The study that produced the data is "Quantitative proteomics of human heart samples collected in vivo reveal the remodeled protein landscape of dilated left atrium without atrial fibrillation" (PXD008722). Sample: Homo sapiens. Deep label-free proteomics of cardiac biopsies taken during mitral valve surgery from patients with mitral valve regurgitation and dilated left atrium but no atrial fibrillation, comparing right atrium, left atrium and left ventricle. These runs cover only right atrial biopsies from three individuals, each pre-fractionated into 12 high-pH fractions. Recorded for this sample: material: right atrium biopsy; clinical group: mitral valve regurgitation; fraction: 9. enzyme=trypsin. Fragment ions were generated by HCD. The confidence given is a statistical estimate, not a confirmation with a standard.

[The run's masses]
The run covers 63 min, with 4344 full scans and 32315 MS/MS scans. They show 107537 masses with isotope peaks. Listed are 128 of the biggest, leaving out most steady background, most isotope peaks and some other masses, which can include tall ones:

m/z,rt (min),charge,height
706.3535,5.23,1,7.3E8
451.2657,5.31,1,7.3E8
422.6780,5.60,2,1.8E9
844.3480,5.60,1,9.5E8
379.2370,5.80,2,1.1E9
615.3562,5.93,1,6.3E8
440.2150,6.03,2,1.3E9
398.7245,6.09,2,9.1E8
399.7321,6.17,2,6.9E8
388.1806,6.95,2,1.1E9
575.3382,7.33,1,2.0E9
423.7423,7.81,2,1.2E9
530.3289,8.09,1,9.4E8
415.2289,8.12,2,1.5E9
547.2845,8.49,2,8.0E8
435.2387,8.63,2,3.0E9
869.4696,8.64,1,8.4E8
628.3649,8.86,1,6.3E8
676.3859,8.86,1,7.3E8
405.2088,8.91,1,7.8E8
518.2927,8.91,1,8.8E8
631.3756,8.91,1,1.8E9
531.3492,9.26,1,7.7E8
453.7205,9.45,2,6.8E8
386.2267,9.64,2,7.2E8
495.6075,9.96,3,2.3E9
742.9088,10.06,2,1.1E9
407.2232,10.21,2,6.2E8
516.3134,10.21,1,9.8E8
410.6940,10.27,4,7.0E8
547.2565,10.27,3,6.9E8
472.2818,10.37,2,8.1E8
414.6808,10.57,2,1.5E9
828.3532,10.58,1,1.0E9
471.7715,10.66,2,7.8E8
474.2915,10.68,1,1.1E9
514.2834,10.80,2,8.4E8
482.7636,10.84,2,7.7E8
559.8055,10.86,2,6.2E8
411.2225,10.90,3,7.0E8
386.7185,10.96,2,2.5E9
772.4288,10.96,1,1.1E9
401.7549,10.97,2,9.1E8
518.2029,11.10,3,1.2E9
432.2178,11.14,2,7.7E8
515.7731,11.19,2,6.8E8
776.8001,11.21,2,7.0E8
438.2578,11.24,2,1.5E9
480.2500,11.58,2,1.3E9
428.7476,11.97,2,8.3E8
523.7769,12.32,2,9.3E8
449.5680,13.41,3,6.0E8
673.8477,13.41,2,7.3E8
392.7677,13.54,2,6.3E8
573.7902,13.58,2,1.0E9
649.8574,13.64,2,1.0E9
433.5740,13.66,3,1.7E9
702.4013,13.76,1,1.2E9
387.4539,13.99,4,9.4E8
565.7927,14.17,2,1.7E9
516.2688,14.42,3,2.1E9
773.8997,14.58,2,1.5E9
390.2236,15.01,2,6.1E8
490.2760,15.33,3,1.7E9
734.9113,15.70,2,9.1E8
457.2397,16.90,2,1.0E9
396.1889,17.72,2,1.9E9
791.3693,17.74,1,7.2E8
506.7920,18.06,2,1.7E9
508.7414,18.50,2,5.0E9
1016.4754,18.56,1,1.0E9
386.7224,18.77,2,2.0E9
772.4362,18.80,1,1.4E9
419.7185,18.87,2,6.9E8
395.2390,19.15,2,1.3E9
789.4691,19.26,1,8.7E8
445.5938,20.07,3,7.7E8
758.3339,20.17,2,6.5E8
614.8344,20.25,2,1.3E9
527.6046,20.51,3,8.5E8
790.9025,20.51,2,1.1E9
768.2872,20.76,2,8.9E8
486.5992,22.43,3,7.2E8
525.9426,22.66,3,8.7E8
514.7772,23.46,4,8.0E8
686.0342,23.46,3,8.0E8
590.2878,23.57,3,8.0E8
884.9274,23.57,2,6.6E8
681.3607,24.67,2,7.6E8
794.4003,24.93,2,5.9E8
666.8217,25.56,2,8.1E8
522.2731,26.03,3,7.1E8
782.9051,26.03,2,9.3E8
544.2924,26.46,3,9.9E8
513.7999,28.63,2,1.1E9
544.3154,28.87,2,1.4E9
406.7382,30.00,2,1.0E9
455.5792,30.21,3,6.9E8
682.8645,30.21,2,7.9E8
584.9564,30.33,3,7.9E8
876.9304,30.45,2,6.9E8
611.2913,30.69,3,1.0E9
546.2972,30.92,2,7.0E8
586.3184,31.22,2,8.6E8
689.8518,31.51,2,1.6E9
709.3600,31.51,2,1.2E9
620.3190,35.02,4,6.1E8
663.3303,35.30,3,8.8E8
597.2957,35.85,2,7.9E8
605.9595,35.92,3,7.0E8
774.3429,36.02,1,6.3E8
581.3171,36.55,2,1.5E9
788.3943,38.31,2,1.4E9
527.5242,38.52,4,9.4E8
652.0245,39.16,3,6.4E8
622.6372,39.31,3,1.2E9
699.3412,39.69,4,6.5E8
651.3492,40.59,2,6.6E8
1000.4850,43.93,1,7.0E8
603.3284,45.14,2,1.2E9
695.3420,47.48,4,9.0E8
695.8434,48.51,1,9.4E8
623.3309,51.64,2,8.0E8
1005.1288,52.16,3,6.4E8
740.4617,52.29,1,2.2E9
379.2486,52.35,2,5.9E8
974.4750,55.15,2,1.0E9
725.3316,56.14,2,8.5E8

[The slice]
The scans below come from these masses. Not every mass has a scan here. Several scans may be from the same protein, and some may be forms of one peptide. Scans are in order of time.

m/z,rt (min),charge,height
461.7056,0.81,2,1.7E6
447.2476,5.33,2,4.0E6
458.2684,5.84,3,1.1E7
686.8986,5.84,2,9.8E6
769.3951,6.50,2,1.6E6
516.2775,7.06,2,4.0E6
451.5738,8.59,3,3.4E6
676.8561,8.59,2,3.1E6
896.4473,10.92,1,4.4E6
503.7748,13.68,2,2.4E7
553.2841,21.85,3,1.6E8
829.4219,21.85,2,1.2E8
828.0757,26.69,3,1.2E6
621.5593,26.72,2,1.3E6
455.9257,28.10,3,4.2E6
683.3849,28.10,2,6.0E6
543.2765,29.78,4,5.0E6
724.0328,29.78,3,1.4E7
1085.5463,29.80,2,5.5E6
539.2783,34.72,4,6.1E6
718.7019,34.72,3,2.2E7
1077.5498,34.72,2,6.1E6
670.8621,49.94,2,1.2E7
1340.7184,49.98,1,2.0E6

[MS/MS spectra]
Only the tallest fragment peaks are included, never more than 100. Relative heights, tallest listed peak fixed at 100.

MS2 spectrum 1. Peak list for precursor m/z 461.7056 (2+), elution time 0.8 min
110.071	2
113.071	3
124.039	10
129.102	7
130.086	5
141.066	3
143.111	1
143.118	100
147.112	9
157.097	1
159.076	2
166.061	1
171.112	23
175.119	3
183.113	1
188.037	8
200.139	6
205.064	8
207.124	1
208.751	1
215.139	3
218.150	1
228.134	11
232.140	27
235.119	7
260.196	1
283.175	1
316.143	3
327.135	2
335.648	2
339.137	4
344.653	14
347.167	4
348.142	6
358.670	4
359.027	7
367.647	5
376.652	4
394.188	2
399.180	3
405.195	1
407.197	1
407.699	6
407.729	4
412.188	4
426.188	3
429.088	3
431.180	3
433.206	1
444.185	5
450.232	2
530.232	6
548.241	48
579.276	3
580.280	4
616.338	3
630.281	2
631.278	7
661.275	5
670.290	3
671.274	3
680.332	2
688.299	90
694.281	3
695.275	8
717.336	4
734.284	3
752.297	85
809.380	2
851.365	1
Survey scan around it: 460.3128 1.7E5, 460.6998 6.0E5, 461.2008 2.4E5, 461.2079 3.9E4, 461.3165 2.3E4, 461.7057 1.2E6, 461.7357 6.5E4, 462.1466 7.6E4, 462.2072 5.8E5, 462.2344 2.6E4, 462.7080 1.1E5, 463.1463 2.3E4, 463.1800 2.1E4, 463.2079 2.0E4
Identified fragments: {"y1": 175.12, "y2": 232.14, "y3": 347.17, "y5": 548.24, "y6": 695.28, "y6²⁺": 348.14, "y7": 752.30, "y7²⁺": 376.65, "y8": 851.37, "y8²⁺": 426.19, "b2": 171.11, "b3": 228.13, "y5-H2O": 530.23, "y6-CH4SO": 631.28, "y6-CH4SO²⁺": 316.14, "y6-H2O²⁺": 339.14, "y7-CH4SO": 688.30, "y7-H2O": 734.28, "y7-CH4SO²⁺": 344.65, "y7-H2O²⁺": 367.65, "y8-CH4SO²⁺": 394.19, "b5-H2O": 444.19, "a2": 143.12, "a3": 200.14, "VG-CO internal": 129.10, "VG internal": 157.10, "GM[Oxidation] internal": 205.06}
Match: AVGM[Oxidation]SNDGR
P(correct): 0.99
Also possible: none
Source protein: Serine/threonine-protein kinase WNK1 (WNK1, Q9H4A3)

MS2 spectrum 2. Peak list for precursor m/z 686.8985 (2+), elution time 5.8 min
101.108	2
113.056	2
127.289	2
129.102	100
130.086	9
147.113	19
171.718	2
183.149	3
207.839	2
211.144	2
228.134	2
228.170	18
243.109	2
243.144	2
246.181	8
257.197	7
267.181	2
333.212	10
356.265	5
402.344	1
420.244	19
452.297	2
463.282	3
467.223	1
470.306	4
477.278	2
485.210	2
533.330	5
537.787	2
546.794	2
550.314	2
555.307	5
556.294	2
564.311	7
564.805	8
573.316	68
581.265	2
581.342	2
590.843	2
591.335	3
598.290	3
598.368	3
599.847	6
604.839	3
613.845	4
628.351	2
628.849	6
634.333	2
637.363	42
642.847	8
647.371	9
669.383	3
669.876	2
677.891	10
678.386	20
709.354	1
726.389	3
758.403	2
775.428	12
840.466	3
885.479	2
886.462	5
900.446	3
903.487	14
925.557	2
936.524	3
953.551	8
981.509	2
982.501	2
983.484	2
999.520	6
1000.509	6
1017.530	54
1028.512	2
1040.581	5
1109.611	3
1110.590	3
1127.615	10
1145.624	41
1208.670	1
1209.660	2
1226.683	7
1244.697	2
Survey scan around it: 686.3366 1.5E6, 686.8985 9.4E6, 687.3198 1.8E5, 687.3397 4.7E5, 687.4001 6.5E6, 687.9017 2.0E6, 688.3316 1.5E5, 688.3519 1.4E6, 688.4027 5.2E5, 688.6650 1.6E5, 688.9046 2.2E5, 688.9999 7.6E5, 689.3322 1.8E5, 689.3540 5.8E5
Identified fragments: {"y1": 147.11, "y2": 246.18, "y3": 333.21, "y4": 420.24, "y5": 533.33, "y6": 647.37, "y7": 775.43, "y8": 903.49, "y9": 1017.53, "y10": 1145.62, "y10²⁺": 573.32, "y11²⁺": 637.36, "b2": 228.17, "b3": 356.27, "b4": 470.31, "b5": 598.37, "b7": 840.47, "b8": 953.55, "b8²⁺": 477.28, "b9": 1040.58, "b10": 1127.62, "b10²⁺": 564.31, "b11": 1226.68, "b11²⁺": 613.85, "y1-H2O": 129.10, "y1-NH3": 130.09, "y7-NH3": 758.40, "y8-H2O": 885.48, "y8-NH3": 886.46, "y9-H2O": 999.52, "y9-NH3": 1000.51, "y10-NH3²⁺": 564.81, "y11-NH3²⁺": 628.85, "b2-NH3": 211.14, "b4-H2O": 452.30, "b5-NH3": 581.34, "b8-NH3": 936.52, "b10-H2O": 1109.61, "b10-NH3": 1110.59, "b10-H2O²⁺": 555.31, "b11-H2O": 1208.67, "b11-NH3": 1209.66, "b11-H2O²⁺": 604.84, "a8": 925.56, "precursor-H2O²⁺": 677.89, "precursor-NH3²⁺": 678.39, "NI internal": 228.13, "NQ internal": 243.11, "KN internal": 243.14, "KK internal": 257.20, "NQQN internal": 485.21, "imm. K": 101.11}
Match: VKKNQQNISSVK
P(correct): 0.99
Also possible: none
Source protein: Nebulette (NEBL, O76041)

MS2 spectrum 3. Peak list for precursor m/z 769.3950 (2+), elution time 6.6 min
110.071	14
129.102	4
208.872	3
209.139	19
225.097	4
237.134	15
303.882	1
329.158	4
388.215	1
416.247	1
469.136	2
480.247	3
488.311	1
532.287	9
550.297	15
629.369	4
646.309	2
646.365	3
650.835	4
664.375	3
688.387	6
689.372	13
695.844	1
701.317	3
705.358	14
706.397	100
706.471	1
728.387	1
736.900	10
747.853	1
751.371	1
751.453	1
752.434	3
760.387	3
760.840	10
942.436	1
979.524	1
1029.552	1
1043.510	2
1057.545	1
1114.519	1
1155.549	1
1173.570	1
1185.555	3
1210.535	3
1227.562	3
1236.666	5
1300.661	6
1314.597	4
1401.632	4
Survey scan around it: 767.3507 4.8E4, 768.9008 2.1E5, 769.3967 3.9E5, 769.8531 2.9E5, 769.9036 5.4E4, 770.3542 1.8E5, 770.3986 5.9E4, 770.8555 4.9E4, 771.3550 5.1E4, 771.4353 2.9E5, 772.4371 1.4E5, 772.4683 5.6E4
Identified fragments: {"y4": 480.25, "y9": 1043.51, "y11": 1300.66, "y11²⁺": 650.84, "b2": 237.13, "b9": 1057.55, "b11²⁺": 646.31, "b12²⁺": 695.84, "y1-H2O": 129.10, "y4-CH4SO": 416.25, "y9-CH4SO": 979.52, "y10-NH3": 1155.55, "y11-CH4SO": 1236.67, "a2": 209.14, "a9": 1029.55, "precursor-CH4SO²⁺": 736.90, "precursor-NH3²⁺": 760.39, "imm. H": 110.07}
Match: HVKEAQNHISM[Oxidation]VK as its M+1 isotope
P(correct): 0.35
Also possible: another sequence or form (confidence 0.65)
Source protein: Nebulette (NEBL, O76041), if the peptide is right

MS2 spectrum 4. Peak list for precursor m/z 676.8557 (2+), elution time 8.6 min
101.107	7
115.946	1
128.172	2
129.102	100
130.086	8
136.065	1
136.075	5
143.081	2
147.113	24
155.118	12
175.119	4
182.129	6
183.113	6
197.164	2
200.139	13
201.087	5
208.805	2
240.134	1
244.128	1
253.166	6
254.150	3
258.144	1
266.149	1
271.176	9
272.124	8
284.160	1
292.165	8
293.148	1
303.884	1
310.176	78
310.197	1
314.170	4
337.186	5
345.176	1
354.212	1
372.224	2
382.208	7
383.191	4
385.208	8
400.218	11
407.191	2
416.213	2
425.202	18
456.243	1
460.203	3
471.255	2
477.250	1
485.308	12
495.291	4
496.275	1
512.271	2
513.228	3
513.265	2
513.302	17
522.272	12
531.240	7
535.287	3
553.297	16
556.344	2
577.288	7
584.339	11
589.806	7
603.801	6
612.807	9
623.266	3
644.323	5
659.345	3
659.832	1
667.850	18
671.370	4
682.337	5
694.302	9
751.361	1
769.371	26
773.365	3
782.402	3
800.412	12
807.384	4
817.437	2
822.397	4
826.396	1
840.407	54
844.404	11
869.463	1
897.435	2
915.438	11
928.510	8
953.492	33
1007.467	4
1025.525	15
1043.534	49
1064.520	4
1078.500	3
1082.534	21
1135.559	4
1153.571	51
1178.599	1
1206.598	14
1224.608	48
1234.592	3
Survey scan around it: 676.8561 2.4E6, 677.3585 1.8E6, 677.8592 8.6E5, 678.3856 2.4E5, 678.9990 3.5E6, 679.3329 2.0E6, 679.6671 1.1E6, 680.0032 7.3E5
Identified fragments: {"y1": 147.11, "y2": 310.18, "y3": 425.20, "y4": 553.30, "y5": 682.34, "y6": 769.37, "y7": 840.41, "y8": 953.49, "y8²⁺": 477.25, "y9": 1082.53, "y10": 1153.57, "y10²⁺": 577.29, "y11": 1224.61, "y11²⁺": 612.81, "b2": 200.14, "b3": 271.18, "b4": 400.22, "b5": 513.30, "b6": 584.34, "b7": 671.37, "b8": 800.41, "b9": 928.51, "b10": 1043.53, "b10²⁺": 522.27, "b11": 1206.60, "b11²⁺": 603.80, "y1-H2O": 129.10, "y1-NH3": 130.09, "y2-H2O": 292.17, "y2-NH3": 293.15, "y3-H2O": 407.19, "y4-H2O": 535.29, "y6-H2O": 751.36, "y7-H2O": 822.40, "y9-H2O": 1064.52, "y10-H2O": 1135.56, "b2-H2O": 182.13, "b2-NH3": 183.11, "b3-H2O": 253.17, "b3-NH3": 254.15, "b4-H2O": 382.21, "b4-NH3": 383.19, "b5-H2O": 495.29, "b5-NH3": 496.28, "b6-NH3²⁺": 284.16, "b8-H2O": 782.40, "b9-NH3²⁺": 456.24, "b10-H2O": 1025.53, "b10-H2O²⁺": 513.27, "a1": 101.11, "a4": 372.22, "a5": 485.31, "a6": 556.34, "a11": 1178.60, "precursor-H2O²⁺": 667.85, "AA internal": 143.08, "AE internal": 201.09, "EK-H2O internal": 240.13, "KD internal": 244.13, "EK internal": 258.14, "AAE internal": 272.12, "AEI internal": 314.17, "SEK internal": 345.18, "AAEI internal": 385.21, "ASEK internal": 416.21, "SEKD internal": 460.20, "imm. Y": 136.08}
Match: KAAEIASEKDYK
P(correct): 0.99
Also possible: none
Source protein: Nebulette (NEBL, O76041)

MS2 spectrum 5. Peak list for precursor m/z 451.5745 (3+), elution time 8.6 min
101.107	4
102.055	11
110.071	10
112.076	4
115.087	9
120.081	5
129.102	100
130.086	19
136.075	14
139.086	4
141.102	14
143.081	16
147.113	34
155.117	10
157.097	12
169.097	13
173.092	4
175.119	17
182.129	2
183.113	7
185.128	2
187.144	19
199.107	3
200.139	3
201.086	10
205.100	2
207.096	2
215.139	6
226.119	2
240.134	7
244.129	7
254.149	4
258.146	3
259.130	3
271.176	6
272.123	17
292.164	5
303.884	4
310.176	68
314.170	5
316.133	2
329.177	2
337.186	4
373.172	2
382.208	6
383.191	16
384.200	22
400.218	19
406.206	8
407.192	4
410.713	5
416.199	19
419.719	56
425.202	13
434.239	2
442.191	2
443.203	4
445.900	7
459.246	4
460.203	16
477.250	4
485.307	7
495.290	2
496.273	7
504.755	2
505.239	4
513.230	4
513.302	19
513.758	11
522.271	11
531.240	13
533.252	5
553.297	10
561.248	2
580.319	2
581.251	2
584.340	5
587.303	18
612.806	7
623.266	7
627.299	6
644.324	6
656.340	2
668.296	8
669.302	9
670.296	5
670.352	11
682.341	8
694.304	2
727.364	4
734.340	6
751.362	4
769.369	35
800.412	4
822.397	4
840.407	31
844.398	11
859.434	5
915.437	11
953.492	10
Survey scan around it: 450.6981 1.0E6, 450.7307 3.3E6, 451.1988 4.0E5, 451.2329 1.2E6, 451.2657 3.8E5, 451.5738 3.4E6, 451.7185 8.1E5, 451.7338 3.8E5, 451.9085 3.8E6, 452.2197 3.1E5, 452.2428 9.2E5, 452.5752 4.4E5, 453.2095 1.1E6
Same neutral mass as scan 4, at another charge and at about the same time. The peaks in common include scan 4's y3, y4, y5, y6, y7, y8, y8²⁺ and y11²⁺.
Identified fragments: {"y1": 147.11, "y2": 310.18, "y3": 425.20, "y4": 553.30, "y5": 682.34, "y6": 769.37, "y7": 840.41, "y8": 953.49, "y8²⁺": 477.25, "y11²⁺": 612.81, "b2": 200.14, "b3": 271.18, "b4": 400.22, "b5": 513.30, "b6": 584.34, "b8": 800.41, "b10²⁺": 522.27, "y1-H2O": 129.10, "y1-NH3": 130.09, "y2-H2O": 292.16, "y3-H2O": 407.19, "y6-H2O": 751.36, "y7-H2O": 822.40, "y9-NH3²⁺": 533.25, "b2-H2O": 182.13, "b2-NH3": 183.11, "b3-NH3": 254.15, "b4-H2O": 382.21, "b4-NH3": 383.19, "b5-H2O": 495.29, "b5-NH3": 496.27, "b10-NH3²⁺": 513.76, "a1": 101.11, "a5": 485.31, "precursor-NH3³⁺": 445.90, "AAE internal": 272.12, "AEI internal": 314.17, "EKD internal": 373.17, "SEKD internal": 460.20, "imm. E": 102.06, "imm. Y": 136.08}
Match: KAAEIASEKDYK
P(correct): 0.99
Also possible: none
Source protein: Nebulette (NEBL, O76041)

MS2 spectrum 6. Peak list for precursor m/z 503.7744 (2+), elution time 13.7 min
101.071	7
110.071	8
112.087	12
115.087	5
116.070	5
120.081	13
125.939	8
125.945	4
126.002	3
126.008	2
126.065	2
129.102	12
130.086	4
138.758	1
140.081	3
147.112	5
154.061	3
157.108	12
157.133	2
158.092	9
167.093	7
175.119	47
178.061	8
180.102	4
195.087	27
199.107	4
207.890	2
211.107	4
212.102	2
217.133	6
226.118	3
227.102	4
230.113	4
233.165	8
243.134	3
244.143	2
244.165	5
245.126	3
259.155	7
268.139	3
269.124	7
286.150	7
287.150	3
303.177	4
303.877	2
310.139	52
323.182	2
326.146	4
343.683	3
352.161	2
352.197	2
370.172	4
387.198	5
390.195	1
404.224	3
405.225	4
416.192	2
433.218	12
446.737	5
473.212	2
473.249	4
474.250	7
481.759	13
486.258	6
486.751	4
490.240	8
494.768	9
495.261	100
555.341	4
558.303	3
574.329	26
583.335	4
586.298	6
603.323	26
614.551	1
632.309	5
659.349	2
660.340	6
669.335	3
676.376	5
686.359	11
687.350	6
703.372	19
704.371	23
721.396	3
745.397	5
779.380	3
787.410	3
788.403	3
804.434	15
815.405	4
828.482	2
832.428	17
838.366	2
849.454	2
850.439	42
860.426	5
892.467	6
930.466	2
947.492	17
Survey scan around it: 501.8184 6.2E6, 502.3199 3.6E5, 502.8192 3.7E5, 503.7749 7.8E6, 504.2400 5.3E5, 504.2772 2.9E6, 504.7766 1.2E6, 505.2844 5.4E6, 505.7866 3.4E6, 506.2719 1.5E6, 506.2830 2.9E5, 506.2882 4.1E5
Identified fragments: {"y1": 175.12, "y2": 303.18, "y3": 404.22, "y4²⁺": 259.16, "y5": 574.33, "y6": 703.37, "y7": 850.44, "b3": 433.22, "b4": 490.24, "b5": 603.32, "b6": 704.37, "b7": 832.43, "y1-H2O": 157.11, "y1-NH3": 158.09, "y2-NH3": 286.15, "y3-NH3": 387.20, "b2-NH3": 287.15, "b3-NH3": 416.19, "b4-NH3": 473.21, "b5-NH3": 586.30, "b6-H2O": 686.36, "b6-NH3": 687.35, "b6-H2O²⁺": 343.68, "b7-NH3": 815.41, "a3": 405.23, "a6": 676.38, "a7": 804.43, "precursor-H2O²⁺": 494.77, "precursor-NH3²⁺": 495.26, "TQ-H2O internal": 212.10, "TQ internal": 230.11, "imm. Q": 101.07, "imm. R-NH3": 112.09, "imm. F": 120.08}
Match: RFEGLTQR
P(correct): 0.99
Also possible: none
Source protein: Serine/threonine-protein kinase 38-like (STK38L, Q9Y2H1)

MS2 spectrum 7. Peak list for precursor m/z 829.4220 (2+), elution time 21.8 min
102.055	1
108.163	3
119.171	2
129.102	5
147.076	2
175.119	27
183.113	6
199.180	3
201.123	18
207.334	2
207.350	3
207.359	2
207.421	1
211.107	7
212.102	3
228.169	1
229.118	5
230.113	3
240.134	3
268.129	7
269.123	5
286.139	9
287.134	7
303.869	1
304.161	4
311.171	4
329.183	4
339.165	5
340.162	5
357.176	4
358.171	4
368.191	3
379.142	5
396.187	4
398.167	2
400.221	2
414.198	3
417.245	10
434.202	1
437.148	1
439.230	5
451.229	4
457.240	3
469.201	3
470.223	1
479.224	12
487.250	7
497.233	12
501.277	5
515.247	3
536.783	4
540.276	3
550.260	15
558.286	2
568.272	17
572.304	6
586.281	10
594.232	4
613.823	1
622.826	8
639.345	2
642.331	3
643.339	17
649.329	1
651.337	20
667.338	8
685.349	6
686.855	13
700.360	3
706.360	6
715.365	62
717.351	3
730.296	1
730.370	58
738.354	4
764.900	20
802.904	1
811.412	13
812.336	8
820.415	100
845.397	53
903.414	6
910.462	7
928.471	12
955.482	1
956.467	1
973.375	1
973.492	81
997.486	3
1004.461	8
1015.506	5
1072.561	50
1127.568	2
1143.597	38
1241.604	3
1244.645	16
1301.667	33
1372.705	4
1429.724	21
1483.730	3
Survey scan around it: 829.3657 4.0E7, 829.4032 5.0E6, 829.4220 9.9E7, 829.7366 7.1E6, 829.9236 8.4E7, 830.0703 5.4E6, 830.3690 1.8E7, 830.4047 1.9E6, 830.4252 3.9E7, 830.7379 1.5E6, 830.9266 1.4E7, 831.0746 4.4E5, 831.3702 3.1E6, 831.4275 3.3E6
Identified fragments: {"y1": 175.12, "y2": 304.16, "y3": 417.25, "y5": 643.34, "y6": 730.37, "y7": 845.40, "y8": 973.49, "y8²⁺": 487.25, "y9": 1072.56, "y9²⁺": 536.78, "y10": 1143.60, "y10²⁺": 572.30, "y11": 1244.65, "y11²⁺": 622.83, "y12": 1301.67, "y12²⁺": 651.34, "y13": 1372.71, "y13²⁺": 686.86, "y14": 1429.72, "y14²⁺": 715.37, "y15²⁺": 764.90, "b2": 229.12, "b3": 286.14, "b4": 357.18, "b5": 414.20, "b6": 515.25, "b7": 586.28, "b8": 685.35, "b10": 928.47, "b11": 1015.51, "b13": 1241.60, "b15": 1483.73, "y2-NH3": 287.13, "y3-NH3": 400.22, "y8-H2O": 955.48, "y8-NH3": 956.47, "y11-H2O²⁺": 613.82, "y12-H2O²⁺": 642.33, "y14-H2O²⁺": 706.36, "b2-H2O": 211.11, "b3-H2O": 268.13, "b4-H2O": 339.17, "b5-H2O": 396.19, "b6-H2O": 497.23, "b7-H2O": 568.27, "b8-H2O": 667.34, "b10-H2O": 910.46, "b11-H2O": 997.49, "a1": 102.06, "a2": 201.12, "a4": 329.18, "a7": 558.29, "precursor-H2O²⁺": 820.42, "AGT-H2O internal": 212.10, "VK internal": 228.17, "AGT internal": 230.11}
Match: EVGAGTAVKDSPEIER
P(correct): 0.99
Also possible: none
Source protein: Nebulette (NEBL, O76041)

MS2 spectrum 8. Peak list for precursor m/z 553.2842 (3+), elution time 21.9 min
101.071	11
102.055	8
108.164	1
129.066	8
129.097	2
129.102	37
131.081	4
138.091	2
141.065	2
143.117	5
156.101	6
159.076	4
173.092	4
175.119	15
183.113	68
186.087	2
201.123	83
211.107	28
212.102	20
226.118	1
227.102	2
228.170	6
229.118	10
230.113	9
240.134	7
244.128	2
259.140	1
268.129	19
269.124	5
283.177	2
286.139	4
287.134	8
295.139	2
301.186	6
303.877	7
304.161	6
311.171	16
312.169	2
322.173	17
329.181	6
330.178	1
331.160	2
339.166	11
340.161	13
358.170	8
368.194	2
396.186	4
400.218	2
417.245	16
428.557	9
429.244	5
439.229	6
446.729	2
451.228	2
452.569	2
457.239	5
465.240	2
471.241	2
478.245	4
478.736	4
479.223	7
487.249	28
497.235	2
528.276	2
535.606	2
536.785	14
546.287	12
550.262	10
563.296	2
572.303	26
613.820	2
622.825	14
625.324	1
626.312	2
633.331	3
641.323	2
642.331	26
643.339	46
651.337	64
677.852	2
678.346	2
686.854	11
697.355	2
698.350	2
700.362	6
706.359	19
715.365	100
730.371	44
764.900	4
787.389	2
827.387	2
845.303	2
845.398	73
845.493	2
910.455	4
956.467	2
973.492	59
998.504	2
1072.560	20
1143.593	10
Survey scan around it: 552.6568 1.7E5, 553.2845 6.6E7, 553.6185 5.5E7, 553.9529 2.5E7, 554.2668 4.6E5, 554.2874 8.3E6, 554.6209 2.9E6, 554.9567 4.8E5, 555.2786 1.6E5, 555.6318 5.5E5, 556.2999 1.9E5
The same neutral mass as scan 7, at another charge and at about the same time. Shared peaks include that scan's y9²⁺, y10, y10²⁺, y11²⁺, y12²⁺, y13²⁺, y14²⁺ and y15²⁺.
Identified fragments: {"y1": 175.12, "y2": 304.16, "y3": 417.25, "y4": 546.29, "y5": 643.34, "y5²⁺": 322.17, "y6": 730.37, "y7": 845.40, "y8": 973.49, "y8²⁺": 487.25, "y9": 1072.56, "y9²⁺": 536.79, "y10": 1143.59, "y10²⁺": 572.30, "y11²⁺": 622.83, "y12²⁺": 651.34, "y13²⁺": 686.85, "y14²⁺": 715.37, "y15²⁺": 764.90, "b2": 229.12, "b3": 286.14, "y2-NH3": 287.13, "y3-NH3": 400.22, "y4-H2O": 528.28, "y5-H2O": 625.32, "y5-NH3": 626.31, "y7-H2O": 827.39, "y8-NH3": 956.47, "y8-H2O²⁺": 478.25, "y8-NH3²⁺": 478.74, "y10-H2O²⁺": 563.30, "y11-H2O²⁺": 613.82, "y12-H2O²⁺": 642.33, "y13-NH3²⁺": 678.35, "y14-H2O²⁺": 706.36, "b2-H2O": 211.11, "b3-H2O": 268.13, "b4-H2O": 339.17, "b5-H2O": 396.19, "b6-H2O": 497.24, "b10-H2O": 910.46, "a1": 102.06, "a2": 201.12, "GA-CO internal": 101.07, "GA internal": 129.07, "GT-CO internal": 131.08, "GT-H2O internal": 141.07, "GT internal": 159.08, "TA internal": 173.09, "GAG internal": 186.09, "AGT-H2O internal": 212.10, "PE internal": 227.10, "VK internal": 228.17, "AGT internal": 230.11, "KD internal": 244.13, "GTAV internal": 329.18, "KDS internal": 331.16}
Match: EVGAGTAVKDSPEIER
P(correct): 0.99
Also possible: none
Source protein: Nebulette (NEBL, O76041)

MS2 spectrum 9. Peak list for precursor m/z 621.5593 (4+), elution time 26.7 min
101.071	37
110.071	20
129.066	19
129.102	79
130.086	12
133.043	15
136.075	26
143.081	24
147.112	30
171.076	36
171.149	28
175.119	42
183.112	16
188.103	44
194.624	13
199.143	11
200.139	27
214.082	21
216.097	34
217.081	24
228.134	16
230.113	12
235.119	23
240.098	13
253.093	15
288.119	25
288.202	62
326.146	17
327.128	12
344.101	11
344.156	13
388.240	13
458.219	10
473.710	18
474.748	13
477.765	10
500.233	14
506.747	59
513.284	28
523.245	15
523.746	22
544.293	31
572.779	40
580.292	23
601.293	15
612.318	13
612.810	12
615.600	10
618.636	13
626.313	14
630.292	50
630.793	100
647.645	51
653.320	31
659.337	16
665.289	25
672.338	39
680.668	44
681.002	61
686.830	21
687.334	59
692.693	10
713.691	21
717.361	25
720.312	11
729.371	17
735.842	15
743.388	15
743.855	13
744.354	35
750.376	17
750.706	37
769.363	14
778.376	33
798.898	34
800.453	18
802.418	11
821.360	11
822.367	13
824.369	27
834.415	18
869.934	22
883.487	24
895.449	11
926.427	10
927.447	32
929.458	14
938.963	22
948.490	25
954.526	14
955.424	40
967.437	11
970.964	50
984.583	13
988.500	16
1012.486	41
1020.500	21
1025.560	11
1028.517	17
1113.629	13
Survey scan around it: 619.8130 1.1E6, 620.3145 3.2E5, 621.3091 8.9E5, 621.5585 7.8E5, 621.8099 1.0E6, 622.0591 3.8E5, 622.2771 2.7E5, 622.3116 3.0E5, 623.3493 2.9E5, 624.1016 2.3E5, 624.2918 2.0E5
Identified fragments: {"y1": 175.12, "y5": 665.29, "y6": 778.38, "y7²⁺": 458.22, "y8": 1012.49, "y8²⁺": 506.75, "y11²⁺": 653.32, "y12²⁺": 717.36, "y13²⁺": 798.90, "y14²⁺": 834.42, "y15²⁺": 869.93, "y15³⁺": 580.29, "y16²⁺": 927.45, "y16³⁺": 618.64, "y17²⁺": 970.96, "y17³⁺": 647.65, "y18²⁺": 1020.50, "y18³⁺": 680.67, "y19³⁺": 713.69, "b2": 216.10, "b3": 344.16, "b7": 744.35, "y5-CH4SO": 601.29, "y8-CH4SO": 948.49, "y8-CH4SO²⁺": 474.75, "y14-CH4SO²⁺": 802.42, "y16-CH4SO²⁺": 895.45, "y17-CH4SO²⁺": 938.96, "y18-CH4SO²⁺": 988.50, "b3-H2O": 326.15, "b3-NH3": 327.13, "a2": 188.10, "imm. Q": 101.07, "imm. H": 110.07, "imm. Y": 136.08, "y18³⁺ 13C": 681.00}
Match: NTQVVSDAAYKGVHPHIVEM[Oxidation]DR as its M+1 isotope
P(correct): 0.99
Also possible: none
Source protein: Nebulette (NEBL, O76041)

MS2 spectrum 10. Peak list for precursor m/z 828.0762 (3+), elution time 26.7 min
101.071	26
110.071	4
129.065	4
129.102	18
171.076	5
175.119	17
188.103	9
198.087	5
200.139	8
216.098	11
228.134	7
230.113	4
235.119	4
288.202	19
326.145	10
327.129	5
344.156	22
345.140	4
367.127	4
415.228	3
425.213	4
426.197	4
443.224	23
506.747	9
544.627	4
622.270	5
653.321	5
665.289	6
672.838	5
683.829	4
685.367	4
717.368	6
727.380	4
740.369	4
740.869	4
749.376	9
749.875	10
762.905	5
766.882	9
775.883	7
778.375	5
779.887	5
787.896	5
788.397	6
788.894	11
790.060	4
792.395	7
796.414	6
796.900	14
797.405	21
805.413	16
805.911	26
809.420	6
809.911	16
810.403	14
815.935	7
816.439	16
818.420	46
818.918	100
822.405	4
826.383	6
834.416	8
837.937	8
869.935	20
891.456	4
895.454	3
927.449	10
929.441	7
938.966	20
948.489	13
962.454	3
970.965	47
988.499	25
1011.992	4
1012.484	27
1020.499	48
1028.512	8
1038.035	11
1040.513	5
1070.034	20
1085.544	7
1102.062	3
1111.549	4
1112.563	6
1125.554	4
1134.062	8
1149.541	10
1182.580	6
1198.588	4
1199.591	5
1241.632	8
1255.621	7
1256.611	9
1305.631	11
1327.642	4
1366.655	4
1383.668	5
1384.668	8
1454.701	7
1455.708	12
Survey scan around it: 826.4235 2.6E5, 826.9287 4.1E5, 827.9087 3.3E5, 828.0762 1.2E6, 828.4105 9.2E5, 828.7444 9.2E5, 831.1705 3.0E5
Identified fragments: {"y1": 175.12, "y5": 665.29, "y6": 778.38, "y8": 1012.48, "y8²⁺": 506.75, "y9": 1149.54, "y11": 1305.63, "y11²⁺": 653.32, "y12²⁺": 717.37, "y14²⁺": 834.42, "y15²⁺": 869.94, "y16²⁺": 927.45, "y17²⁺": 970.97, "y18²⁺": 1020.50, "y19²⁺": 1070.03, "y20²⁺": 1134.06, "y21³⁺": 790.06, "b2": 216.10, "b3": 344.16, "b4": 443.22, "y8-CH4SO": 948.49, "y9-CH4SO": 1085.54, "y11-CH4SO": 1241.63, "y12-CH4SO²⁺": 685.37, "y15-CH4SO²⁺": 837.94, "y16-CH4SO²⁺": 895.45, "y17-CH4SO²⁺": 938.97, "y17-NH3²⁺": 962.45, "y18-CH4SO²⁺": 988.50, "y18-NH3²⁺": 1011.99, "y19-CH4SO²⁺": 1038.04, "y20-CH4SO²⁺": 1102.06, "y20-NH3²⁺": 1125.55, "b2-H2O": 198.09, "b3-H2O": 326.15, "b3-NH3": 327.13, "b4-H2O": 425.21, "b4-NH3": 426.20, "b15-NH3²⁺": 775.88, "a2": 188.10, "a4": 415.23, "precursor-NH3³⁺": 822.41, "SDAA internal": 345.14, "imm. Q": 101.07, "imm. H": 110.07}
Match: NTQVVSDAAYKGVHPHIVEM[Oxidation]DR
P(correct): 0.99
Also possible: none
Source protein: Nebulette (NEBL, O76041)
Probably co-isolated: AKAGAGSATLSMAYAGAR, charge 2, m/z 827.42; its peaks: b2 200.14, y8 826.38, y10 1040.51, y11 1111.55, y12 1198.59, y15 1383.67, y16 1454.70

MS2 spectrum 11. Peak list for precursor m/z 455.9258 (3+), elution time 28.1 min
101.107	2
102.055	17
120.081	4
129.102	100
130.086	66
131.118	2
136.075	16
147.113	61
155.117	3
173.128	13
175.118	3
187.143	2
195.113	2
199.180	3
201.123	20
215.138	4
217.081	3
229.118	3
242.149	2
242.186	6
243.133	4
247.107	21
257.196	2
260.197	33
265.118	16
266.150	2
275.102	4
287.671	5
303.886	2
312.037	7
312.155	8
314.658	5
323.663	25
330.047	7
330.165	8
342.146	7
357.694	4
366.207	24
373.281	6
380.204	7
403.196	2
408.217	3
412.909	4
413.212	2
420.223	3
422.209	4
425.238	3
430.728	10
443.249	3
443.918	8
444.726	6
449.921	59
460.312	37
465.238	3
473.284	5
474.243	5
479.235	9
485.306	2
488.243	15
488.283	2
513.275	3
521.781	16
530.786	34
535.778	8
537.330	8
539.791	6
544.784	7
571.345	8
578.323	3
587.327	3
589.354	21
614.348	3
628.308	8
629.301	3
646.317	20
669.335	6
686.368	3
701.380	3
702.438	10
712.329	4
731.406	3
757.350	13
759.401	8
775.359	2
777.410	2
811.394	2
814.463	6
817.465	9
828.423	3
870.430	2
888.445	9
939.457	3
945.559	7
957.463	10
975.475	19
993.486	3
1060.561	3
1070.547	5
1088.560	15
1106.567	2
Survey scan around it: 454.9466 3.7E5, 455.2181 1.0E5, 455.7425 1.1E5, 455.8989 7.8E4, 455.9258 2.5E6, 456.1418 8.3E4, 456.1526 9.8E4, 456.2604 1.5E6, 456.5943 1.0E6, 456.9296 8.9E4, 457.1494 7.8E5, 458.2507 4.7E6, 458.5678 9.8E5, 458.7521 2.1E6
Identified fragments: {"y1": 147.11, "y2": 260.20, "y3": 373.28, "y3²⁺": 187.14, "y4": 460.31, "y5": 589.35, "y6": 702.44, "y7": 817.47, "y8": 945.56, "y8²⁺": 473.28, "y9²⁺": 537.33, "y10³⁺": 412.91, "b6": 777.41, "b8": 993.49, "b9": 1106.57, "y1-H2O": 129.10, "y1-NH3": 130.09, "y2-H2O": 242.19, "y5-H2O": 571.35, "b2-H2O": 275.10, "b3-H2O": 403.20, "b4-H2O²⁺": 266.15, "b5-H2O": 646.32, "b5-H2O²⁺": 323.66, "b6-H2O": 759.40, "b6-H2O²⁺": 380.20, "b7-H2O": 888.45, "b7-H2O²⁺": 444.73, "b8-H2O": 975.48, "b8-H2O²⁺": 488.24, "b9-H2O": 1088.56, "b9-H2O²⁺": 544.78, "a1": 102.06, "a2": 265.12, "precursor-H2O³⁺": 449.92, "SI-CO internal": 173.13, "SI internal": 201.12, "LE-CO internal": 215.14, "ES internal": 217.08, "DL internal": 229.12, "LE internal": 243.13, "KK internal": 257.20, "LES-H2O internal": 312.16, "LES internal": 330.17, "LESI internal": 443.25, "KKDL internal": 485.31, "imm. K": 101.11, "imm. Y": 136.08}
Match: EYKKDLESIIK
P(correct): 0.99
Also possible: none
Source protein: Nebulette (NEBL, O76041)

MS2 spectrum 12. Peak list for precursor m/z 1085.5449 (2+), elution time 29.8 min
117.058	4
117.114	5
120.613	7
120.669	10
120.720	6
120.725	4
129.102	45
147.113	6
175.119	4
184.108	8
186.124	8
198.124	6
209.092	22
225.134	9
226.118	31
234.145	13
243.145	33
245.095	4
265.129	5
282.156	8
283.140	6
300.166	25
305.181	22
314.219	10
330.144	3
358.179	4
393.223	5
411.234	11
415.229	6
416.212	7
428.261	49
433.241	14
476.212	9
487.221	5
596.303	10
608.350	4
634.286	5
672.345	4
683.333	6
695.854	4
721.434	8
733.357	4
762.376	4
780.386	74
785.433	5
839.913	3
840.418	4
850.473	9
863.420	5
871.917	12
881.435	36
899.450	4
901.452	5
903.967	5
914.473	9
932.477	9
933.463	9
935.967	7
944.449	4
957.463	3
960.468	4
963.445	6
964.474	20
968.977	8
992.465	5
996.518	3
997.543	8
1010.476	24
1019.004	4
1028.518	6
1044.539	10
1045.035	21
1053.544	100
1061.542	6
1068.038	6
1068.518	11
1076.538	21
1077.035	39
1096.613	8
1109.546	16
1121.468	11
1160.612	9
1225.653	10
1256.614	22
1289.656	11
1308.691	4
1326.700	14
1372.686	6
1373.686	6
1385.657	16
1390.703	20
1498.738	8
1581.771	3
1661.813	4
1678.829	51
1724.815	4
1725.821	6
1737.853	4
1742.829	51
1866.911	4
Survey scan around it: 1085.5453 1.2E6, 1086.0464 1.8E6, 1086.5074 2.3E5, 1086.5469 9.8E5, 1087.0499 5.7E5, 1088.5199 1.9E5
Identified fragments: {"y1": 147.11, "y2": 234.15, "y3": 305.18, "y4": 433.24, "y5": 596.30, "y6": 683.33, "y7": 780.39, "y8": 881.44, "y9": 1010.48, "y10": 1109.55, "y11": 1256.61, "y12": 1385.66, "y13": 1498.74, "y15": 1742.83, "y15²⁺": 871.92, "y16²⁺": 935.97, "y17²⁺": 964.47, "y18²⁺": 1028.52, "b2": 243.15, "b3": 300.17, "b4": 428.26, "b6": 672.35, "b7": 785.43, "b8": 914.47, "b9": 1061.54, "b10": 1160.61, "b11": 1289.66, "b12": 1390.70, "b12²⁺": 695.85, "b15": 1737.85, "b16²⁺": 933.46, "b17²⁺": 968.98, "y1-H2O": 129.10, "y4-H2O": 415.23, "y4-NH3": 416.21, "y7-H2O": 762.38, "y8-H2O": 863.42, "y9-H2O": 992.47, "y14-CH4SO": 1581.77, "y15-CH4SO": 1678.83, "y15-H2O": 1724.82, "y15-CH4SO²⁺": 839.91, "y16-CH4SO²⁺": 903.97, "y17-CH4SO²⁺": 932.48, "y18-CH4SO²⁺": 996.52, "b2-H2O": 225.13, "b2-NH3": 226.12, "b3-H2O": 282.16, "b3-NH3": 283.14, "b4-NH3": 411.23, "b6-CH4SO": 608.35, "b7-CH4SO": 721.43, "b8-CH4SO": 850.47, "b9-CH4SO": 997.54, "b10-CH4SO": 1096.61, "b11-CH4SO": 1225.65, "b12-CH4SO": 1326.70, "b12-H2O": 1372.69, "b12-NH3": 1373.69, "b17-NH3²⁺": 960.47, "precursor-CH4SO²⁺": 1053.54, "precursor-H2O²⁺": 1076.54, "precursor-NH3²⁺": 1077.04, "KG internal": 186.12, "PM[Oxidation] internal": 245.10, "KGK internal": 314.22, "PM[Oxidation]L internal": 358.18, "PSYQ internal": 476.21, "PM[Oxidation]LE internal": 487.22, "PM[Oxidation]LEF internal": 634.29, "PM[Oxidation]LEFV internal": 733.36, "y15-CH4SO²⁺ 13C": 840.42, "y15-H2O 13C": 1725.82}
Match: NKGKPM[Oxidation]LEFVETPSYQASK
P(correct): 0.99
Also possible: none
Source protein: Nebulette (NEBL, O76041)

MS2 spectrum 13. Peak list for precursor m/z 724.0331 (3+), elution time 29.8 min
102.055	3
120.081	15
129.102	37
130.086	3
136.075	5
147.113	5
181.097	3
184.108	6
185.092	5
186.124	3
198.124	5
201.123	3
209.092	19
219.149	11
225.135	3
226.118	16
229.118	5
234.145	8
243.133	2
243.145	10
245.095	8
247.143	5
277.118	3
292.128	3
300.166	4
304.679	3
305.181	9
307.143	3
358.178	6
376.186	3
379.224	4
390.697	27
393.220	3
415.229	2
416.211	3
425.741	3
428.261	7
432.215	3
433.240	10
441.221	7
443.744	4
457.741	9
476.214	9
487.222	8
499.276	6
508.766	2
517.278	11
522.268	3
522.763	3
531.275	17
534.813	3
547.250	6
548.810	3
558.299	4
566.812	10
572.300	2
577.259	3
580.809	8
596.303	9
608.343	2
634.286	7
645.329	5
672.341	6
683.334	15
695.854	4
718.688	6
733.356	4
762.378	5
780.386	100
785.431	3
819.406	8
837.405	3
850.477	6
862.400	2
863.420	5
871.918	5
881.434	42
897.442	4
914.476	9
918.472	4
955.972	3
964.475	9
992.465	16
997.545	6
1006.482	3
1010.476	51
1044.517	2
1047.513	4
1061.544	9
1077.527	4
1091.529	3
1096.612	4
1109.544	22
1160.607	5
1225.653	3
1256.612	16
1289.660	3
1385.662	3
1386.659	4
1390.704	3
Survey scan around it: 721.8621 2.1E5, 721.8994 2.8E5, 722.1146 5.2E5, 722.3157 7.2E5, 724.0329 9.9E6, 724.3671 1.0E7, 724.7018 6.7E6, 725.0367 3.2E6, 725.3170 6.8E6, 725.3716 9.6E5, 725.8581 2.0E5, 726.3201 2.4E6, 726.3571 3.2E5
Same neutral mass as scan 12, at another charge and at about the same time. The peaks in common include scan 12's y7, y8, y9, y10, y11, y12, y15²⁺ and y17²⁺.
Identified fragments: {"y1": 147.11, "y2": 234.15, "y3": 305.18, "y4": 433.24, "y5": 596.30, "y6": 683.33, "y7": 780.39, "y7²⁺": 390.70, "y8": 881.43, "y8²⁺": 441.22, "y9": 1010.48, "y10": 1109.54, "y11": 1256.61, "y12": 1385.66, "y15²⁺": 871.92, "y17²⁺": 964.48, "b2": 243.15, "b3": 300.17, "b4": 428.26, "b7": 785.43, "b7²⁺": 393.22, "b8": 914.48, "b8²⁺": 457.74, "b9": 1061.54, "b9²⁺": 531.28, "b10": 1160.61, "b10²⁺": 580.81, "b11": 1289.66, "b11²⁺": 645.33, "b12": 1390.70, "b12²⁺": 695.85, "y1-H2O": 129.10, "y1-NH3": 130.09, "y4-H2O": 415.23, "y4-NH3": 416.21, "y7-H2O": 762.38, "y8-H2O": 863.42, "y8-H2O²⁺": 432.22, "y9-H2O": 992.47, "y10-H2O": 1091.53, "b2-H2O": 225.14, "b2-NH3": 226.12, "b8-CH4SO": 850.48, "b8-NH3": 897.44, "b9-CH4SO": 997.55, "b9-NH3": 1044.52, "b9-H2O²⁺": 522.27, "b9-NH3²⁺": 522.76, "b10-CH4SO": 1096.61, "b10-NH3²⁺": 572.30, "b11-CH4SO": 1225.65, "PS internal": 185.09, "KG internal": 186.12, "VE-CO internal": 201.12, "FV-CO internal": 219.15, "VE internal": 229.12, "LE internal": 243.13, "PM[Oxidation] internal": 245.10, "FV internal": 247.14, "EF internal": 277.12, "YQ internal": 292.13, "PM[Oxidation]L internal": 358.18, "EFV internal": 376.19, "PSYQ internal": 476.21, "PM[Oxidation]LE internal": 487.22, "PSYQA internal": 547.25, "PM[Oxidation]LEF internal": 634.29, "PM[Oxidation]LEFV internal": 733.36, "imm. E": 102.06, "imm. F": 120.08, "imm. Y": 136.08, "y12 13C": 1386.66}
Match: NKGKPM[Oxidation]LEFVETPSYQASK
P(correct): 0.99
Also possible: none
Source protein: Nebulette (NEBL, O76041)

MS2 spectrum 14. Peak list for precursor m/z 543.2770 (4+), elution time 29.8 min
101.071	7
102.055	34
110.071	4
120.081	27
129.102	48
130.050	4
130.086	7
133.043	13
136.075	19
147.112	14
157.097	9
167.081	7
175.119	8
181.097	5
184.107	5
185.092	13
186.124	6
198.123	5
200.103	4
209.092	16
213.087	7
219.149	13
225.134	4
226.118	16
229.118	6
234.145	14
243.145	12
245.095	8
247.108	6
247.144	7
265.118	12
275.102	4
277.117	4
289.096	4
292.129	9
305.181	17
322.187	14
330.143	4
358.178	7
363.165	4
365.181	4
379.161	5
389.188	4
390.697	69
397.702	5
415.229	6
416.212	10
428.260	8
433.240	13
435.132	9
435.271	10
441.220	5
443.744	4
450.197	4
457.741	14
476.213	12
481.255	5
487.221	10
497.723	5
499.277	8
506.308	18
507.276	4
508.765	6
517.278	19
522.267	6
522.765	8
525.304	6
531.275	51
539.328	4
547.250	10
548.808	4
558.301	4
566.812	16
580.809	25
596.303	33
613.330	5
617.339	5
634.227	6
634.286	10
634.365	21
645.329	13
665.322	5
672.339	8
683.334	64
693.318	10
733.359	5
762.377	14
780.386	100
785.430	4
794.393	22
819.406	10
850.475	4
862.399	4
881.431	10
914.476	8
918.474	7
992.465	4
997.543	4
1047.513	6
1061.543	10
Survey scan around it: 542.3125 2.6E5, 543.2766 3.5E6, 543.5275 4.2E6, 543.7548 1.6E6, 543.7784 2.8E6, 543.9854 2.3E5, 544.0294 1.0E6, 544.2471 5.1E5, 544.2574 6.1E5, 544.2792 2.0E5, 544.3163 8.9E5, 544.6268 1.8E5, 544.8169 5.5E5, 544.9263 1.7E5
The same neutral mass as scan 13, in a different charge state and at about the same time. Shared peaks include that scan's y3, y4, y5, y6, y7, y7²⁺, y8 and y8²⁺.
Identified fragments: {"y1": 147.11, "y2": 234.15, "y3": 305.18, "y4": 433.24, "y5": 596.30, "y6": 683.33, "y7": 780.39, "y7²⁺": 390.70, "y8": 881.43, "y8²⁺": 441.22, "b2": 243.15, "b4": 428.26, "b7": 785.43, "b8": 914.48, "b8²⁺": 457.74, "b9": 1061.54, "b9²⁺": 531.28, "b10²⁺": 580.81, "b11²⁺": 645.33, "y1-H2O": 129.10, "y1-NH3": 130.09, "y4-H2O": 415.23, "y4-NH3": 416.21, "y6-H2O": 665.32, "y7-H2O": 762.38, "y9-H2O": 992.47, "b2-H2O": 225.13, "b2-NH3": 226.12, "b8-CH4SO": 850.48, "b9-CH4SO": 997.54, "b9-H2O²⁺": 522.27, "b9-NH3²⁺": 522.77, "PS-CO internal": 157.10, "PS-H2O internal": 167.08, "PS internal": 185.09, "KG internal": 186.12, "QA internal": 200.10, "FV-CO internal": 219.15, "VE internal": 229.12, "PM[Oxidation] internal": 245.10, "FV internal": 247.14, "EF internal": 277.12, "YQ internal": 292.13, "PM[Oxidation]L internal": 358.18, "YQA internal": 363.17, "SYQ internal": 379.16, "SYQA internal": 450.20, "PSYQ internal": 476.21, "PM[Oxidation]LE internal": 487.22, "PSYQA internal": 547.25, "PM[Oxidation]LEF internal": 634.29, "PM[Oxidation]LEFV internal": 733.36, "imm. Q": 101.07, "imm. E": 102.06, "imm. F": 120.08, "imm. Y": 136.08}
Match: NKGKPM[Oxidation]LEFVETPSYQASK
P(correct): 0.99
Also possible: none
Source protein: Nebulette (NEBL, O76041)
Probably co-isolated: EYC[Carbamidomethyl]QAIFR, charge 2, m/z 543.76; its peaks: y1 175.12, y2 322.19, y3 435.27, y4 506.31, y5 634.37, y6 794.39

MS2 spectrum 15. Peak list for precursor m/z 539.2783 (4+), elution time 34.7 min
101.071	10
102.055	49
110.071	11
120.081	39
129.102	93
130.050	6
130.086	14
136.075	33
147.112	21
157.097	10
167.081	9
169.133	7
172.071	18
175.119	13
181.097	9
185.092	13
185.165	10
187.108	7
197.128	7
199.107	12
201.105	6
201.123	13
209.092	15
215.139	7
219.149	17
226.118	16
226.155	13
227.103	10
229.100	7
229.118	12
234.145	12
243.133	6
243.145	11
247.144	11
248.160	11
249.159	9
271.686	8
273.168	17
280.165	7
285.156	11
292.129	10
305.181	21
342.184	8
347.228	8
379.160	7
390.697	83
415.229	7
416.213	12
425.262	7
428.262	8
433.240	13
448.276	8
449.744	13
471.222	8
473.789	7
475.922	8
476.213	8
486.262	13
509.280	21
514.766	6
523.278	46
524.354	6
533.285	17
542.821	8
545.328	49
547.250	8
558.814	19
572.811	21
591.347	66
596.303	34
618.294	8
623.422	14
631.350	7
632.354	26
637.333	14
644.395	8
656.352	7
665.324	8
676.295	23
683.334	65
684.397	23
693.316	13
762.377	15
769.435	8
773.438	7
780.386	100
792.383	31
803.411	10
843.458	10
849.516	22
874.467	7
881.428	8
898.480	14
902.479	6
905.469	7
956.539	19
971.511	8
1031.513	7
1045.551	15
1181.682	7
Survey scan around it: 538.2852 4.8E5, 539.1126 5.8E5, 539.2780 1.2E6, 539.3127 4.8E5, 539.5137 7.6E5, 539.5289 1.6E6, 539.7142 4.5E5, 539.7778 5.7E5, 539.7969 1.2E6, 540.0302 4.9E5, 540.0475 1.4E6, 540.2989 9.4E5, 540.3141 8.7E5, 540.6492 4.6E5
Relative to scan 12, this peptide measures about 15.99 Da lighter. Recurring here: that scan's y1, y2, y3, y4, y5, y6, y7 and y8. Shifted by that mass: scan 12's b6 to 656.35, b7 to 769.44, b8 to 898.48, b9 to 1045.55.
Identified fragments: {"y1": 147.11, "y2": 234.15, "y3": 305.18, "y4": 433.24, "y5": 596.30, "y6": 683.33, "y7": 780.39, "y7²⁺": 390.70, "y8": 881.43, "b2": 243.15, "b4": 428.26, "b6": 656.35, "b7": 769.44, "b8": 898.48, "b8²⁺": 449.74, "b9": 1045.55, "b9²⁺": 523.28, "b10²⁺": 572.81, "b11²⁺": 637.33, "y1-H2O": 129.10, "y1-NH3": 130.09, "y4-H2O": 415.23, "y4-NH3": 416.21, "y6-H2O": 665.32, "y7-H2O": 762.38, "b2-NH3": 226.12, "b9-NH3²⁺": 514.77, "PML internal": 342.18, "SYQ internal": 379.16, "PSYQ internal": 476.21, "PSYQA internal": 547.25, "PMLEF internal": 618.29, "imm. Q": 101.07, "imm. E": 102.06, "imm. F": 120.08, "imm. Y": 136.08}
Match: NKGKPMLEFVETPSYQASK
P(correct): 0.99
Also possible: none
Source protein: Nebulette (NEBL, O76041)

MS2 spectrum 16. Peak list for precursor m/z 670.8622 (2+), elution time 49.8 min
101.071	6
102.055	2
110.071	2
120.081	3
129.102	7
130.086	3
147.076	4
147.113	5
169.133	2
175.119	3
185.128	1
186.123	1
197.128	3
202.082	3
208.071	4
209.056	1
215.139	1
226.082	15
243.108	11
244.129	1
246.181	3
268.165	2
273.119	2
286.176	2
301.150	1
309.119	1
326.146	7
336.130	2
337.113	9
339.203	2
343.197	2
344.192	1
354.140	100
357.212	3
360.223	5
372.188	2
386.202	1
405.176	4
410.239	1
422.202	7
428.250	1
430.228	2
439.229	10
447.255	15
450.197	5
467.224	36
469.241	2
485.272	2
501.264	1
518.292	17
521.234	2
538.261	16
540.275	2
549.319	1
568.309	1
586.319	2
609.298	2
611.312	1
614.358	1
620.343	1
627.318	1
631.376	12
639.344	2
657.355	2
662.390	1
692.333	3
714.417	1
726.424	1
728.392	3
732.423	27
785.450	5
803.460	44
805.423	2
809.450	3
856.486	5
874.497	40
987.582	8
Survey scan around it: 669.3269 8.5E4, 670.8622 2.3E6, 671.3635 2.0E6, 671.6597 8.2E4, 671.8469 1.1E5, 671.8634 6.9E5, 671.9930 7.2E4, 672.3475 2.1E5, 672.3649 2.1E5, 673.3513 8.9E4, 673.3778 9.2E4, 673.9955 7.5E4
Identified fragments: {"y1": 147.11, "y2": 246.18, "y3": 360.22, "y4": 447.26, "y5": 518.29, "y6": 631.38, "y7": 732.42, "y8": 803.46, "y9": 874.50, "y10": 987.58, "b2": 226.08, "b3": 354.14, "b4": 467.22, "b5": 538.26, "b6": 609.30, "y1-H2O": 129.10, "y1-NH3": 130.09, "y3-NH3": 343.20, "y4-NH3": 430.23, "y5-NH3": 501.26, "y7-H2O": 714.42, "y8-H2O": 785.45, "y9-H2O": 856.49, "y11-H2O²⁺": 549.32, "b2-H2O": 208.07, "b2-NH3": 209.06, "b3-H2O": 336.13, "b3-NH3": 337.11, "b4-NH3": 450.20, "b5-NH3": 521.23, "b7-H2O": 692.33, "b8-H2O": 805.42, "a3": 326.15, "a4": 439.23, "LA internal": 185.13, "TL-H2O internal": 197.13, "SN internal": 202.08, "TL internal": 215.14, "NQ internal": 243.11, "AAT internal": 244.13, "ATL-H2O internal": 268.17, "ASN internal": 273.12, "ATL internal": 286.18, "SNV internal": 301.15, "LAAT internal": 357.21, "ASNV internal": 372.19, "LASN internal": 386.20, "imm. Q": 101.07}
Match: [Gln->pyro-Glu]-QNQLAATLASNVK
P(correct): 0.99
Also possible: none
Source protein: Nebulette (NEBL, O76041)

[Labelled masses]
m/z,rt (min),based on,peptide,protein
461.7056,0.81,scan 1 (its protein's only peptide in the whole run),AVGM[Oxidation]SNDGR,WNK1 (rests on one peptide)
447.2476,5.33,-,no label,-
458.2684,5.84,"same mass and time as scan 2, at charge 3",VKKNQQNISSVK,NEBL
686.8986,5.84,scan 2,VKKNQQNISSVK,NEBL
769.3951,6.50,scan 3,HVKEAQNHISM[Oxidation]VK as its M+1 isotope (only a guess),"NEBL, if the peptide is right"
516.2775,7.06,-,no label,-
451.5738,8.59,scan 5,KAAEIASEKDYK,NEBL
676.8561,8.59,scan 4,KAAEIASEKDYK,NEBL
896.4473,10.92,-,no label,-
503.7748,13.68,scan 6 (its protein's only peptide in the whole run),RFEGLTQR,STK38L (rests on one peptide)
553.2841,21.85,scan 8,EVGAGTAVKDSPEIER,NEBL
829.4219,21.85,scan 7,EVGAGTAVKDSPEIER,NEBL
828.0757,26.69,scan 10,NTQVVSDAAYKGVHPHIVEM[Oxidation]DR,NEBL
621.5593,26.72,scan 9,NTQVVSDAAYKGVHPHIVEM[Oxidation]DR as its M+1 isotope,NEBL
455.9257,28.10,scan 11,EYKKDLESIIK,NEBL
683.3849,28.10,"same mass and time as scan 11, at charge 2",EYKKDLESIIK,NEBL
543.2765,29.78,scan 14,NKGKPM[Oxidation]LEFVETPSYQASK,NEBL
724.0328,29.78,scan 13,NKGKPM[Oxidation]LEFVETPSYQASK,NEBL
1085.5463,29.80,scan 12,NKGKPM[Oxidation]LEFVETPSYQASK,NEBL
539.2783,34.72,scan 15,NKGKPMLEFVETPSYQASK,NEBL
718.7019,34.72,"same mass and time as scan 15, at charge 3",NKGKPMLEFVETPSYQASK,NEBL
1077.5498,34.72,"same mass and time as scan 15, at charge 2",NKGKPMLEFVETPSYQASK,NEBL
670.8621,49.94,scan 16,[Gln->pyro-Glu]-QNQLAATLASNVK,NEBL
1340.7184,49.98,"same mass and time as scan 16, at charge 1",[Gln->pyro-Glu]-QNQLAATLASNVK,NEBL

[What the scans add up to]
- Scans 2, 4, 5, 7, 8, 9, 10, 11, 12, 13, 14, 15 and 16: 7 peptides of Nebulette (NEBL, O76041). These scans cover residues 256-268, 346-364, 448-458, 476-487, 598-625 and 812-833 of its 1014 residues. Scan 3 may belong here too.